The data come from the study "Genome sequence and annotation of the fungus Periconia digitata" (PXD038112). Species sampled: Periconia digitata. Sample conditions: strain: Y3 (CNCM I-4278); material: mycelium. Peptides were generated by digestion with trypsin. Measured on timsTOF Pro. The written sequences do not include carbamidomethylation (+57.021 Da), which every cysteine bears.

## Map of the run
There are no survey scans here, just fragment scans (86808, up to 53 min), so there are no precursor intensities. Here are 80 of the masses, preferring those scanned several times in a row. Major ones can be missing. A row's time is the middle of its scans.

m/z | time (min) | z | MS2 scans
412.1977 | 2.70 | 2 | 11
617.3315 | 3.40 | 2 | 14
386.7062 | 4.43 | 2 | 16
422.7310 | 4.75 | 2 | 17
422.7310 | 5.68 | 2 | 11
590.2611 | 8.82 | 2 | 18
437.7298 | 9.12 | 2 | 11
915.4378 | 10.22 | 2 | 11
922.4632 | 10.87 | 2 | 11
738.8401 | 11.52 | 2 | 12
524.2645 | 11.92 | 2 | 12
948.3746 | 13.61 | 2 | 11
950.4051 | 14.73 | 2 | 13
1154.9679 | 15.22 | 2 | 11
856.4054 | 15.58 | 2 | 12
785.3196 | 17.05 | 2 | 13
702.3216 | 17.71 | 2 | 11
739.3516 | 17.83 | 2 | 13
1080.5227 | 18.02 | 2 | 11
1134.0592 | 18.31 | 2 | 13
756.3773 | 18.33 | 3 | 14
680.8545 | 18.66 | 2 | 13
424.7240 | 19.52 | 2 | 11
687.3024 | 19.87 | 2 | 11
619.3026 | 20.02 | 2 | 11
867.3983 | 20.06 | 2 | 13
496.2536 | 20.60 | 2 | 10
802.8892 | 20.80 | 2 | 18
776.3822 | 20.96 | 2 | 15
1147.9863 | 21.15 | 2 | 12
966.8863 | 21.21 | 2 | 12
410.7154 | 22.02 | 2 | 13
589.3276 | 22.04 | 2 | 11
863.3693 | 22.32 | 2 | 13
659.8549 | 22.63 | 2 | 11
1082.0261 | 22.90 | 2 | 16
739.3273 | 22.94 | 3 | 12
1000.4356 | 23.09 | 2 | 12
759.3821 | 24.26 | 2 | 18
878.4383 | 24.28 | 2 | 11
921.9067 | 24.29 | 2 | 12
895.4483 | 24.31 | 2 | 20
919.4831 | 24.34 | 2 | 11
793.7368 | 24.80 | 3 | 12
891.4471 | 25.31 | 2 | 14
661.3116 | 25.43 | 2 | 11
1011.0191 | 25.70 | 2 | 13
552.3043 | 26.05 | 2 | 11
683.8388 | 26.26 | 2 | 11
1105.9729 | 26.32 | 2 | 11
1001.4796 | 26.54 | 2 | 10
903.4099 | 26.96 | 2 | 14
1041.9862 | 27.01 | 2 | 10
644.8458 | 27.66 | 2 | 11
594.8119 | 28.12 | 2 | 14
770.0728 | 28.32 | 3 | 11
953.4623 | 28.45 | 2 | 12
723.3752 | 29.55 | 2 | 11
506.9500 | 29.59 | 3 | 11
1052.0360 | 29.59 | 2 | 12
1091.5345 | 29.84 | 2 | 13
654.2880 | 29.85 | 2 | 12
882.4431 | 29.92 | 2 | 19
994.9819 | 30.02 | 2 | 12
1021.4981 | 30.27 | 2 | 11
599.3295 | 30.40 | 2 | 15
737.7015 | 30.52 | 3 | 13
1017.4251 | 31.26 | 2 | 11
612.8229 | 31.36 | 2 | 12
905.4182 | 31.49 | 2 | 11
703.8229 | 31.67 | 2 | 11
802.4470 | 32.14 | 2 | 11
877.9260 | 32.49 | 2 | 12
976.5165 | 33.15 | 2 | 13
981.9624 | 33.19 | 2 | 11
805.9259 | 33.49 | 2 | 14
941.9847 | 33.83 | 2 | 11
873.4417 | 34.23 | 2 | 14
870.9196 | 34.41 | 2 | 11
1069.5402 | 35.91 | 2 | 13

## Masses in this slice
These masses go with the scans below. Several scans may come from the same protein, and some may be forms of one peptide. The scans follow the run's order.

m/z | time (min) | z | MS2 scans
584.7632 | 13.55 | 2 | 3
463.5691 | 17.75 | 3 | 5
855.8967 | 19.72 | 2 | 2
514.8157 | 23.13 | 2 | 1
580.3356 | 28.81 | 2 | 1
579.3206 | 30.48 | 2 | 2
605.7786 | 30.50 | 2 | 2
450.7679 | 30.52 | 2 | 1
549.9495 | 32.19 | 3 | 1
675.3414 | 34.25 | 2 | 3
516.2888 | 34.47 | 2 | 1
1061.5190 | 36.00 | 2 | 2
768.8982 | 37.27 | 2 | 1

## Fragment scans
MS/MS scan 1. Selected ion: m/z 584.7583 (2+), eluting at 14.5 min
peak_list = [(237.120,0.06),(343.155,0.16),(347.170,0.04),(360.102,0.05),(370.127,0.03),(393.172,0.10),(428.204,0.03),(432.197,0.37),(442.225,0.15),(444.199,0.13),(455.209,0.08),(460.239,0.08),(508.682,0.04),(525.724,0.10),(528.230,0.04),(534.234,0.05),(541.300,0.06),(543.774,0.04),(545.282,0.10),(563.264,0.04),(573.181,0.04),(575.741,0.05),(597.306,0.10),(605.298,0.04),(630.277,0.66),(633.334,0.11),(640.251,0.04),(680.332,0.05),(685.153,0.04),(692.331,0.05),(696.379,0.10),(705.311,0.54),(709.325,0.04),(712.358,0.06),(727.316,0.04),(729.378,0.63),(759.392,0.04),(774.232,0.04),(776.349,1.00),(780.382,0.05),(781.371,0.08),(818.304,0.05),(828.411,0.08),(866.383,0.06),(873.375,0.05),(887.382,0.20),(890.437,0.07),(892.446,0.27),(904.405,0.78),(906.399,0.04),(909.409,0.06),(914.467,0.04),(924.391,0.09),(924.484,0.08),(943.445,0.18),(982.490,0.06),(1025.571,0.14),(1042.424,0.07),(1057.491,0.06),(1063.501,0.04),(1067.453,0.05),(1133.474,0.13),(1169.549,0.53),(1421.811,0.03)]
Matched peaks: y_3 432.20, y_4 545.28, y_5 705.31, y_6 776.35, y_7 904.41, y_8 1067.45, y_8^2+ 534.23, b_3 393.17, y_7-NH3 887.38, y_7-NH3^2+ 444.20, y_8-NH3^2+ 525.72, a_2 237.12
Rank 1: TYQACIPCR
Confidence in the match: 0.99
Protein: Zn(2)-C6 fungal-type domain-containing protein (PDIGIT_LOCUS3207, A0A9W4XFP5)

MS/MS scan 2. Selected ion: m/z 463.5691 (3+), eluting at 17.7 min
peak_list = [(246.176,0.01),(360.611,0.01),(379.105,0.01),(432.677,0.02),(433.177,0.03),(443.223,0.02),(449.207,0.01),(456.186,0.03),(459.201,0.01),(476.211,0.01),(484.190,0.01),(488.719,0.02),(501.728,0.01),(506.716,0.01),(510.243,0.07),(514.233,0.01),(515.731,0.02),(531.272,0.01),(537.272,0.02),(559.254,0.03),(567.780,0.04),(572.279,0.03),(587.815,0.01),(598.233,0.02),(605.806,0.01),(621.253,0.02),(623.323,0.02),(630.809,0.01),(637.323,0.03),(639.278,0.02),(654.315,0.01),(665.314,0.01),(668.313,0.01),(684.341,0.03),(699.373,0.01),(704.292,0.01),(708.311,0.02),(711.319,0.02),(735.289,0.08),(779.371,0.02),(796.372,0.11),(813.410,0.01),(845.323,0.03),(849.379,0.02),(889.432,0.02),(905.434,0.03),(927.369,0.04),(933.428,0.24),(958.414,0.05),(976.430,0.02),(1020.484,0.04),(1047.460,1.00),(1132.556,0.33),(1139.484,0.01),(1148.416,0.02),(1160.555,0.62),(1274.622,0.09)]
Matched peaks: b_5 537.27, b_6 668.31, b_7 796.37, b_8 933.43, b_9 1047.46, b_10 1160.56, b_11^2+ 637.32, b_9-NH3^2+ 515.73, a_8 905.43, a_10 1132.56, QHSM internal 484.19
Rank 1: ALQHSMQHNLLP
Confidence in the match: 0.95
Protein: Cytochrome b-c1 complex subunit 7 (PDIGIT_LOCUS11425, A0A9W4UP93)

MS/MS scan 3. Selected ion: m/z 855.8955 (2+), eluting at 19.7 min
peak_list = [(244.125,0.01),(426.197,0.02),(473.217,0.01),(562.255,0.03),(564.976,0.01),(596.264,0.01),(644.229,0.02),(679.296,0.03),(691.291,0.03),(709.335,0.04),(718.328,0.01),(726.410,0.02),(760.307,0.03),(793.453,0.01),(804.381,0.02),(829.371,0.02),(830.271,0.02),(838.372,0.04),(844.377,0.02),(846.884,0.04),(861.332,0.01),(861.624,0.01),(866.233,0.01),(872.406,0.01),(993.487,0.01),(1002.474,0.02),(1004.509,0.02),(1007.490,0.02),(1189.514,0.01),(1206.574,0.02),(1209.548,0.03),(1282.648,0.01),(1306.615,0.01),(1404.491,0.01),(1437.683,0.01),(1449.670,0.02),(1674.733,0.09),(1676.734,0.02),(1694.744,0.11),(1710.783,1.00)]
Matched peaks: y_4 562.26, y_5 691.29, y_6 804.38, y_8 1004.51, y_11 1306.62, y_12^2+ 718.33, b_12 1449.67, y_2-H2O 244.13, y_12-H2O^2+ 709.34, b_9-H2O 1002.47, p-H2O^2+ 846.88, p 1710.78
Rank 1: FQETNSSLLEHYDK
Confidence in the match: 0.90
Protein: GTP:AMP phosphotransferase, mitochondrial (ADK2, A0A9W4U547)

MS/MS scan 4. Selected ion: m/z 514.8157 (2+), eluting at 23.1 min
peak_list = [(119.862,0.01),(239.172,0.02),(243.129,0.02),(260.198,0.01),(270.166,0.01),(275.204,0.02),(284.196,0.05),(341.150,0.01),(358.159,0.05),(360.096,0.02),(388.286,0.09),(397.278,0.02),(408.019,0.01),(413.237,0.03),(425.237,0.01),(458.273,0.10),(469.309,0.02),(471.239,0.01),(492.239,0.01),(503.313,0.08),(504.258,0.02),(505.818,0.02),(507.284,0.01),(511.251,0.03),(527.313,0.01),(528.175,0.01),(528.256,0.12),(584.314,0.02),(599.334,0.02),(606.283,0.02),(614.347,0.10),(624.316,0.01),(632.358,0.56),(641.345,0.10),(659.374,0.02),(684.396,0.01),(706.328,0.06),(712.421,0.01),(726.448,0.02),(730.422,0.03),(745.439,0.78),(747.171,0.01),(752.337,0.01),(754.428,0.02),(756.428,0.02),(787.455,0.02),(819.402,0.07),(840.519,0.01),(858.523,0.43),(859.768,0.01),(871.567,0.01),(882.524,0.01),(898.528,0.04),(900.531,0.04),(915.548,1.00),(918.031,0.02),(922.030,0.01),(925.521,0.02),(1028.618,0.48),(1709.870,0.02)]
Matched peaks: y_2 275.20, y_3 388.29, y_4 503.31, y_5 632.36, y_6 745.44, y_7 858.52, y_8 915.55, y_8^2+ 458.27, b_3 284.20, b_4 397.28, b_6 641.35, b_7 754.43, b_8 882.52, y_5-H2O 614.35, y_7-H2O 840.52, y_8-NH3 898.53, p-H2O^2+ 505.82, LED internal 358.16, GLLE internal 413.24, LLED internal 471.24
Rank 1: LGLLEDIKK
Confidence in the match: 0.99
Protein: Uncharacterized protein (PDIGIT_LOCUS198, A0A9W4XCX9)

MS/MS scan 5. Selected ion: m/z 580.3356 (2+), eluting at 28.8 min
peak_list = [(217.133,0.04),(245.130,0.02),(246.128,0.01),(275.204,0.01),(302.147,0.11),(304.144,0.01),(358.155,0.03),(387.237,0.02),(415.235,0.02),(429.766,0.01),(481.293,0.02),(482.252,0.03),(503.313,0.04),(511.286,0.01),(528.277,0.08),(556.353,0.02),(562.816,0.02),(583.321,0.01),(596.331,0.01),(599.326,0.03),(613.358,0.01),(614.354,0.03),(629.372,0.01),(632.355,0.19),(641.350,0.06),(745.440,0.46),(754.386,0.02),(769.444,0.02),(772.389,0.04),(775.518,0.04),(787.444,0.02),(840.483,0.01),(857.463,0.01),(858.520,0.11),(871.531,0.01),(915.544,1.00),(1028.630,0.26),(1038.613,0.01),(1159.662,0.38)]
Against scan 4, the neutral mass is about 131.04 Da heavier. Recurring here: that scan's y_2, y_4, y_5, y_6, y_7 and y_8. Moved by the same mass: that scan's b_3 to 415.24 (b_4 here), b_6 to 772.39 (b_7 here).
Matched peaks: y_2 275.20, y_4 503.31, y_5 632.36, y_6 745.44, y_7 858.52, y_7^2+ 429.77, y_8 915.54, y_9 1028.63, b_2 245.13, b_3 302.15, b_4 415.24, b_7 772.39, y_5-H2O 614.35, b_7-H2O 754.39, a_2 217.13, a_4 387.24, p 1159.66
Rank 1: MLGLLEDIKK
Confidence in the match: 0.99
Protein: Uncharacterized protein (PDIGIT_LOCUS198, A0A9W4XCX9)

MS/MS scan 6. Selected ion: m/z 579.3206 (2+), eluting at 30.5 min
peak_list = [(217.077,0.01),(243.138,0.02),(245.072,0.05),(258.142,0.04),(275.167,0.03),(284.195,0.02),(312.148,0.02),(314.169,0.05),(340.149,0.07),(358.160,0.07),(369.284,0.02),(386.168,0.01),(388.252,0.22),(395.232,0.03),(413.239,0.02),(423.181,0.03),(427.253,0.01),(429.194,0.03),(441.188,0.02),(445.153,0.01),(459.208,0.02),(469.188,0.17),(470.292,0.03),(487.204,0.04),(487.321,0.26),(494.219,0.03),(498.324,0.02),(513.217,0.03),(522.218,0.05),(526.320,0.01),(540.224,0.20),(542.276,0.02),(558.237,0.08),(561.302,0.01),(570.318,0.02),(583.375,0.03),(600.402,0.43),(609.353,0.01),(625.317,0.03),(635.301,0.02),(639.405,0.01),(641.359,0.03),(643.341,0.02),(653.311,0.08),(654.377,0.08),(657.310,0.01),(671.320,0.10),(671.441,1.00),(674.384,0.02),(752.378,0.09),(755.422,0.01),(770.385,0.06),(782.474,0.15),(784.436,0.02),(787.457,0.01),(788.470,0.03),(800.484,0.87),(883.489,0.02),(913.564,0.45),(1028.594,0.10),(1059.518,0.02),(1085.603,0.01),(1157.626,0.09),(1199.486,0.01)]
Matched peaks: y_2 275.17, y_3 388.25, y_4 487.32, y_5 600.40, y_6 671.44, y_7 800.48, y_8 913.56, y_9 1028.59, b_2 245.07, b_3 358.16, b_4 487.20, b_5 558.24, b_6 671.32, b_7 770.39, y_2-NH3 258.14, y_4-NH3 470.29, y_5-NH3 583.38, y_7-H2O 782.47, b_3-H2O 340.15, b_4-H2O 469.19, b_5-H2O 540.22, b_6-H2O 653.31, b_7-H2O 752.38, a_2 217.08, a_4 459.21, p-H2O^2+ 570.32, p 1157.63, ALV internal 284.20, LEA internal 314.17, EALV internal 413.24, LEAL internal 427.25, DLEA internal 429.19
Rank 1: EDLEALVIQK
Confidence in the match: 0.99
Protein: Cytochrome b-c1 complex subunit 7 (PDIGIT_LOCUS11425, A0A9W4UP93)

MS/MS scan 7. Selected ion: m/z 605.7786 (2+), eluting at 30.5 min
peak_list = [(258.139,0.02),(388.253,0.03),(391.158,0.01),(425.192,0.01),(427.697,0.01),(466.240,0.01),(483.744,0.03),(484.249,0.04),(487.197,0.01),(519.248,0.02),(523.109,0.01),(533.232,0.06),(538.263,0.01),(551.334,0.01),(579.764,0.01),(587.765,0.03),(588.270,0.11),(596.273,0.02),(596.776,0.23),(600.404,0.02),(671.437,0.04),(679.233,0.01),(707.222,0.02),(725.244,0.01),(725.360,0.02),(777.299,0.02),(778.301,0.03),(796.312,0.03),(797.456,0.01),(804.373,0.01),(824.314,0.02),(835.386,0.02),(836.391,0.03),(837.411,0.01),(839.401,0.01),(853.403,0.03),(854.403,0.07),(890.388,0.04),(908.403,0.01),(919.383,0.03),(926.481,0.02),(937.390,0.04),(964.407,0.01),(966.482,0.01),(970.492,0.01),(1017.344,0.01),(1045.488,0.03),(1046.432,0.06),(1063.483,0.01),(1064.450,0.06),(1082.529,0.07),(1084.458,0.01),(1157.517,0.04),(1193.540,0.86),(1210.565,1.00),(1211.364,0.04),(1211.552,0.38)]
Matched peaks: y_3 388.25, y_5 600.40, y_6 671.44, y_7 853.40, y_8 966.48, y_8^2+ 483.74, b_9 1064.45, y_7-H2O 835.39, y_9-H2O 1063.48, b_9-H2O 1046.43, p-H2O^2+ 596.78
Rank 1: EDLEALVIQK, carrying an iron(III) ion in place of three protons (+52.911 Da) at an undetermined site
Confidence in the match: 0.40
Close rivals: something unlisted (0.60)
Protein: Cytochrome b-c1 complex subunit 7 (PDIGIT_LOCUS11425, A0A9W4UP93), if the peptide is right

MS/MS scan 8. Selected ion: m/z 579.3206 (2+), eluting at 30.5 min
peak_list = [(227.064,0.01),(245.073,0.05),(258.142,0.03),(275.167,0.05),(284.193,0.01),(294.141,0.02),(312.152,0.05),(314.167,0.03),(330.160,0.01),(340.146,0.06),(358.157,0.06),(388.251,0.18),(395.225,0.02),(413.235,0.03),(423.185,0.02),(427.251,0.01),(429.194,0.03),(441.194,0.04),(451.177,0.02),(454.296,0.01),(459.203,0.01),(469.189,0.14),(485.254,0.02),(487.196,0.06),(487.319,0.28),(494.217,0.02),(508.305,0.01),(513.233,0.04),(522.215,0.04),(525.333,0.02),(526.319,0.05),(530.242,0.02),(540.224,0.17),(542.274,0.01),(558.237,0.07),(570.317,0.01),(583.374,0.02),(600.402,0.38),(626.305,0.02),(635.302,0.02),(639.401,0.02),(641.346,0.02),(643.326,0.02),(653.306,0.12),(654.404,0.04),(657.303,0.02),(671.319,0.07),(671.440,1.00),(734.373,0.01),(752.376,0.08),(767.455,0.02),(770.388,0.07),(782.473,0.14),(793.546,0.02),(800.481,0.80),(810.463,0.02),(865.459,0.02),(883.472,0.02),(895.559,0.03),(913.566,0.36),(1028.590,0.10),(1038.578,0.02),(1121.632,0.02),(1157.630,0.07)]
Same precursor as scan 6 and at about the same time. Shared peaks include scan 6's y_2, y_3, y_4, y_5, y_6, y_7, y_8 and y_9.
Matched peaks: y_2 275.17, y_3 388.25, y_4 487.32, y_5 600.40, y_6 671.44, y_7 800.48, y_8 913.57, y_9 1028.59, b_2 245.07, b_3 358.16, b_4 487.20, b_5 558.24, b_6 671.32, b_7 770.39, b_8 883.47, y_2-NH3 258.14, y_5-NH3 583.37, y_6-NH3 654.40, y_7-H2O 782.47, y_8-H2O 895.56, b_2-H2O 227.06, b_3-H2O 340.15, b_4-H2O 469.19, b_5-H2O 540.22, b_6-H2O 653.31, b_7-H2O 752.38, b_8-H2O 865.46, a_3 330.16, a_4 459.20, a_5 530.24, a_6 643.33, p-H2O^2+ 570.32, p 1157.63, ALV internal 284.19, LEA internal 314.17, EALV internal 413.24, LEAL internal 427.25, DLEA internal 429.19, LVIQ internal 454.30
Rank 1: EDLEALVIQK
Confidence in the match: 0.99
Protein: Cytochrome b-c1 complex subunit 7 (PDIGIT_LOCUS11425, A0A9W4UP93)

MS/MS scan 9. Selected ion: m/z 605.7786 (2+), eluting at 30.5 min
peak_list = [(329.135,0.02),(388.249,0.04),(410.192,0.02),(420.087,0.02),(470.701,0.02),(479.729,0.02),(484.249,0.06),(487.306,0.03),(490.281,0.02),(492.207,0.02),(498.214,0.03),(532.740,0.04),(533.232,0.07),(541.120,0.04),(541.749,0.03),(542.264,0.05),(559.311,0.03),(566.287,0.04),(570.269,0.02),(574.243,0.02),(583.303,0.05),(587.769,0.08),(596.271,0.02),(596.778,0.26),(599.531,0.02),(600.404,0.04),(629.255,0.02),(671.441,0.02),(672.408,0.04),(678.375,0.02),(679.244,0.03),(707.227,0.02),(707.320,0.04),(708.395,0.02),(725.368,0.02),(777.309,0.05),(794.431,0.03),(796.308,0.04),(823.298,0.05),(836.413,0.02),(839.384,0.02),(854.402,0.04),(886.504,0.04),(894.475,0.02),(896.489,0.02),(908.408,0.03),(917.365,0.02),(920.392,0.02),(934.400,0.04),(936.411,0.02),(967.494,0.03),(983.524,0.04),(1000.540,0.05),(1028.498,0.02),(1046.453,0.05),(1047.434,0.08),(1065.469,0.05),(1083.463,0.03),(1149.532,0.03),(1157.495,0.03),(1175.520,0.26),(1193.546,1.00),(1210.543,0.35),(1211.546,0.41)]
Matched peaks: no assignments
Rank 1: unassigned

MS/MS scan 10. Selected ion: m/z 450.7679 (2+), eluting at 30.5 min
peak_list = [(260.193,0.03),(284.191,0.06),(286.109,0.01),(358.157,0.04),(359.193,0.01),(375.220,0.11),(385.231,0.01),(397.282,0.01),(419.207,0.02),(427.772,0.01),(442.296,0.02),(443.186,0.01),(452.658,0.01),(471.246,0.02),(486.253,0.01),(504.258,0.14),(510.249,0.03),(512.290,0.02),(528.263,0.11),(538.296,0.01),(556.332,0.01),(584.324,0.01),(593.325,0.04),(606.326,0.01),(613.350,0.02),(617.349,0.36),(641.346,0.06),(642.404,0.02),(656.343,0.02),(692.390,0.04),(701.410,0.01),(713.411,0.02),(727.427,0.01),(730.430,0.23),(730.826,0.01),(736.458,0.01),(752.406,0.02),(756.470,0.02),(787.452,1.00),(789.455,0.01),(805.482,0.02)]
Compared with scan 4, this peptide measures about 128.10 Da lighter. Recurring here: that scan's b_3, b_4 and b_6. Moved by the same mass: scan 4's y_3 to 260.19 (y_2 here), y_4 to 375.22 (y_3 here), y_5 to 504.26 (y_4 here), y_6 to 617.35 (y_5 here), y_7 to 730.43 (y_6 here).
Matched peaks: y_2 260.19, y_3 375.22, y_4 504.26, y_5 617.35, y_6 730.43, y_7 787.45, b_3 284.19, b_4 397.28, b_6 641.35, y_4-H2O 486.25, y_6-NH3 713.41, y_7-H2O^2+ 385.23, a_6 613.35, LED internal 358.16
Rank 1: LGLLEDIK
Confidence in the match: 0.99
Protein: Uncharacterized protein (PDIGIT_LOCUS198, A0A9W4XCX9)

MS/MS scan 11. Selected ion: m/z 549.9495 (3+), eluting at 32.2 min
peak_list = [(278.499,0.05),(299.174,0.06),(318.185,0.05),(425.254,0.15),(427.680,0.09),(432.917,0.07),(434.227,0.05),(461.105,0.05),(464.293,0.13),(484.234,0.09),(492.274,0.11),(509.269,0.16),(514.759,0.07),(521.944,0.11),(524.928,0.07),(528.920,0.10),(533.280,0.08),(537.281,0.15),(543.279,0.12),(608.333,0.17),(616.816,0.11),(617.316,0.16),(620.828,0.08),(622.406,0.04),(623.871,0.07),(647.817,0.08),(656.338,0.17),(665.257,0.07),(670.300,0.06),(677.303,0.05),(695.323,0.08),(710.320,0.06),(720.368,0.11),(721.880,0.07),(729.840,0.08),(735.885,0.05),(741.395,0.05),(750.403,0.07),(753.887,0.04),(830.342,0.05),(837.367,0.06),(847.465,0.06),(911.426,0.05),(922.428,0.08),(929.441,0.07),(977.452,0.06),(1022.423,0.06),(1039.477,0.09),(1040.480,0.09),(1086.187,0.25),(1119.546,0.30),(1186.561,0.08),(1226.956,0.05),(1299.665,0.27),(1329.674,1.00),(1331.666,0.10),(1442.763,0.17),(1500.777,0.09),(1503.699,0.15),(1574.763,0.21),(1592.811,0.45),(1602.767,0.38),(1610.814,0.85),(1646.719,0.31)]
Matched peaks: no assignments
Rank 1: no reliable match

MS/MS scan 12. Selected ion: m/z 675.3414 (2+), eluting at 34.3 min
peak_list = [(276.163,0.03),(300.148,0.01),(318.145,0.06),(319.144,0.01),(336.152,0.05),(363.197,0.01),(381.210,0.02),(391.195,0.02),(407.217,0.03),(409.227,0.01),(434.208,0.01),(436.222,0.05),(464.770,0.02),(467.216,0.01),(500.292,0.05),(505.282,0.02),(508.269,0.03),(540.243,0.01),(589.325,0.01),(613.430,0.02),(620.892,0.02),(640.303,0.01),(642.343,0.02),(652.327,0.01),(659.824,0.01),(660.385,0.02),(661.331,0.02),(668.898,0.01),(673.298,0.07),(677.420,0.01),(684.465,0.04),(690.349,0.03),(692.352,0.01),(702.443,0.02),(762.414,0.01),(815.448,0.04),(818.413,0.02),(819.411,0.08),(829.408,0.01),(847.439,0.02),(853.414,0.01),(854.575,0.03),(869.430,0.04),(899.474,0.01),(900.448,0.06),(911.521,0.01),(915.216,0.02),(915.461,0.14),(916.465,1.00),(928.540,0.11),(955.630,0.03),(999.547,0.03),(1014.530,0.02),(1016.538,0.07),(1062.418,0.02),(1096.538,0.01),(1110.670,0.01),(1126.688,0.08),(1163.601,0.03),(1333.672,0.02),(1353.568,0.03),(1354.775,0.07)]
Matched peaks: no assignments
Rank 1: no confident match

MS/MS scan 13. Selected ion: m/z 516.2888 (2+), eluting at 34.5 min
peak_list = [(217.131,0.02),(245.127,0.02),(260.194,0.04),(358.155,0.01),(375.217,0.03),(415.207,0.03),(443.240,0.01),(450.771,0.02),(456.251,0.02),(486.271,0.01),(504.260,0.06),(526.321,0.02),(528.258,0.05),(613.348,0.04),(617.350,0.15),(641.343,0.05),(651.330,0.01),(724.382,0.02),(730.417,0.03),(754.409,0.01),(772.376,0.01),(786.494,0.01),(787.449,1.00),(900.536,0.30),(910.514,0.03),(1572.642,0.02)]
Relative to scan 5, this peptide measures about 128.09 Da lighter. The peaks in common include that scan's b_2 and b_7. Shifted by that mass: that scan's y_4 to 375.22 (y_3 here), y_5 to 504.26 (y_4 here), y_6 to 617.35 (y_5 here), y_7 to 730.42 (y_6 here), y_8 to 787.45 (y_7 here).
Matched peaks: y_2 260.19, y_3 375.22, y_4 504.26, y_5 617.35, y_6 730.42, y_7 787.45, y_8 900.54, y_8^2+ 450.77, b_2 245.13, b_7 772.38, a_2 217.13, LED internal 358.16
Rank 1: MLGLLEDIK
Confidence in the match: 0.99
Protein: Uncharacterized protein (PDIGIT_LOCUS198, A0A9W4XCX9)

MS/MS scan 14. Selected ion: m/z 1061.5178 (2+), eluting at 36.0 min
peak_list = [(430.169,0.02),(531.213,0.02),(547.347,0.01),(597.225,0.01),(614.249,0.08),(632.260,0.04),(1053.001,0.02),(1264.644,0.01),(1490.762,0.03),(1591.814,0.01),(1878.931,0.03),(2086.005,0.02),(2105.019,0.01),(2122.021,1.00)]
Matched peaks: y_5 547.35, y_11 1264.64, y_13 1490.76, y_14 1591.81, y_16 1878.93, b_3 430.17, b_4 531.21, b_5 632.26, b_5-H2O 614.25, p-NH3^2+ 1053.00, p 2122.02
Rank 1: NEWTTPEQDTPYLSSIIK
Confidence in the match: 0.90
Protein: Cytochrome b-c1 complex subunit 7 (PDIGIT_LOCUS11425, A0A9W4UP93)

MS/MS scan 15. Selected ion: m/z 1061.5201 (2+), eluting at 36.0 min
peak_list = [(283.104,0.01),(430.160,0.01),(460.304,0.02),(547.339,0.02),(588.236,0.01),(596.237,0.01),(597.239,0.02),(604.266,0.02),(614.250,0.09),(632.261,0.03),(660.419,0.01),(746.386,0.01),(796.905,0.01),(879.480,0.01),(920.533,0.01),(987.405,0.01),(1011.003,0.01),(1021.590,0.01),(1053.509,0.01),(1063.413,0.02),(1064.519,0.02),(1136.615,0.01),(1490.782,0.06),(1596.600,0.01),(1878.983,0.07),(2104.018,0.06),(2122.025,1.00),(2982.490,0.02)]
The same precursor as scan 14 and at about the same time. The peaks in common include that scan's b_3, b_5, y_5 and y_13.
Matched peaks: y_4 460.30, y_5 547.34, y_6 660.42, y_8 920.53, y_9 1021.59, y_10 1136.62, y_13 1490.78, y_16 1878.98, b_3 430.16, b_5 632.26, b_5-H2O 614.25, a_5 604.27, p 2122.03
Rank 1: NEWTTPEQDTPYLSSIIK
Confidence in the match: 0.90
Protein: Cytochrome b-c1 complex subunit 7 (PDIGIT_LOCUS11425, A0A9W4UP93)

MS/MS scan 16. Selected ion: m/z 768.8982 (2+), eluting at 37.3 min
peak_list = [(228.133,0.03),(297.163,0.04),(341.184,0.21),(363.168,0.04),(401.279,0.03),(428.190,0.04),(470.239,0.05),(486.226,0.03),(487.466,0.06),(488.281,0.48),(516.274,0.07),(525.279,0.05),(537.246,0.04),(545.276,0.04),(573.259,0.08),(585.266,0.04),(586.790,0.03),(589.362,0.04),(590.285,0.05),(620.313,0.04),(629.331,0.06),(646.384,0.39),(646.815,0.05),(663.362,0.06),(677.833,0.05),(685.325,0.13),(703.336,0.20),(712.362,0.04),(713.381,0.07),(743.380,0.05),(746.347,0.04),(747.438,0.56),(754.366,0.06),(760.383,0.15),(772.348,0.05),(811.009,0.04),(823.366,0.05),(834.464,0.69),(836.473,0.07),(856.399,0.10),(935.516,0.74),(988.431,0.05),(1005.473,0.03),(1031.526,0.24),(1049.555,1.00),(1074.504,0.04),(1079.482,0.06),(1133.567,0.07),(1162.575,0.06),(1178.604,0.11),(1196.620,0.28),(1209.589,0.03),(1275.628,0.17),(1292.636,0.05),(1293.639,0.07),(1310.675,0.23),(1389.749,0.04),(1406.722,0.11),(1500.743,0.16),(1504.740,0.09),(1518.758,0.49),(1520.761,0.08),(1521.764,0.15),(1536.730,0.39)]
Matched peaks: y_5 589.36, y_6 646.38, y_7 747.44, y_8 834.46, y_9 935.52, y_10 1049.56, y_10^2+ 525.28, y_11 1196.62, y_12 1310.68, b_3 341.18, b_6 703.34, y_10-H2O^2+ 516.27, y_11-H2O 1178.60, y_12-H2O 1292.64, y_12-NH3 1293.64, y_13-NH3 1406.72, b_4-H2O 470.24, b_5-NH3 585.27, b_6-H2O 685.33, b_7-H2O 772.35, p-NH3^2+ 760.38, LN internal 228.13
Rank 1: [Acetyl]-ALNFNTSTGTSLIR
Confidence in the match: 0.99
Protein: Uncharacterized protein (PDIGIT_LOCUS198, A0A9W4XCX9)

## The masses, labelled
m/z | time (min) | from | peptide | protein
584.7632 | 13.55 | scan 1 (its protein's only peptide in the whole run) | TYQACIPCR | Zn(2)-C6 fungal-type domain-containing protein (A0A9W4XFP5) (rests on one peptide)
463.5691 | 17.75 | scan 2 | ALQHSMQHNLLP | Cytochrome b-c1 complex subunit 7 (A0A9W4UP93)
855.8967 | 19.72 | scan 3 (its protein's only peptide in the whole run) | FQETNSSLLEHYDK | ADK2 (rests on one peptide)
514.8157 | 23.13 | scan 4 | LGLLEDIKK | Uncharacterized protein (A0A9W4XCX9)
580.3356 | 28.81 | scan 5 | MLGLLEDIKK | Uncharacterized protein (A0A9W4XCX9)
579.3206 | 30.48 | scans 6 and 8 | EDLEALVIQK | Cytochrome b-c1 complex subunit 7 (A0A9W4UP93)
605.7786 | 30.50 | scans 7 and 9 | EDLEALVIQK with an iron(III) ion in place of three protons (+52.911 Da) (unlocalised) (only a guess) | Cytochrome b-c1 complex subunit 7 (A0A9W4UP93), if the peptide is right
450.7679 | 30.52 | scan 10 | LGLLEDIK | Uncharacterized protein (A0A9W4XCX9)
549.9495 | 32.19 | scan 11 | no label | -
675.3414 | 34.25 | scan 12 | no label | -
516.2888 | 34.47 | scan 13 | MLGLLEDIK | Uncharacterized protein (A0A9W4XCX9)
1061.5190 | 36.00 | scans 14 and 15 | NEWTTPEQDTPYLSSIIK | Cytochrome b-c1 complex subunit 7 (A0A9W4UP93)
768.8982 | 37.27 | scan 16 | [Acetyl]-ALNFNTSTGTSLIR | Uncharacterized protein (A0A9W4XCX9)

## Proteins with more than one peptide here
- Scans 2, 6, 8, 14 and 15: 3 peptides of Cytochrome b-c1 complex subunit 7 (PDIGIT_LOCUS11425, A0A9W4UP93). These scans cover residues 73-84, 86-103 and 113-122 of its 129 residues. Scan 7 may belong here too.
- Scans 4, 5, 10, 13 and 16: 5 peptides of Uncharacterized protein (PDIGIT_LOCUS198, A0A9W4XCX9). These scans cover residues 2-15 and 112-121 of its 162 residues.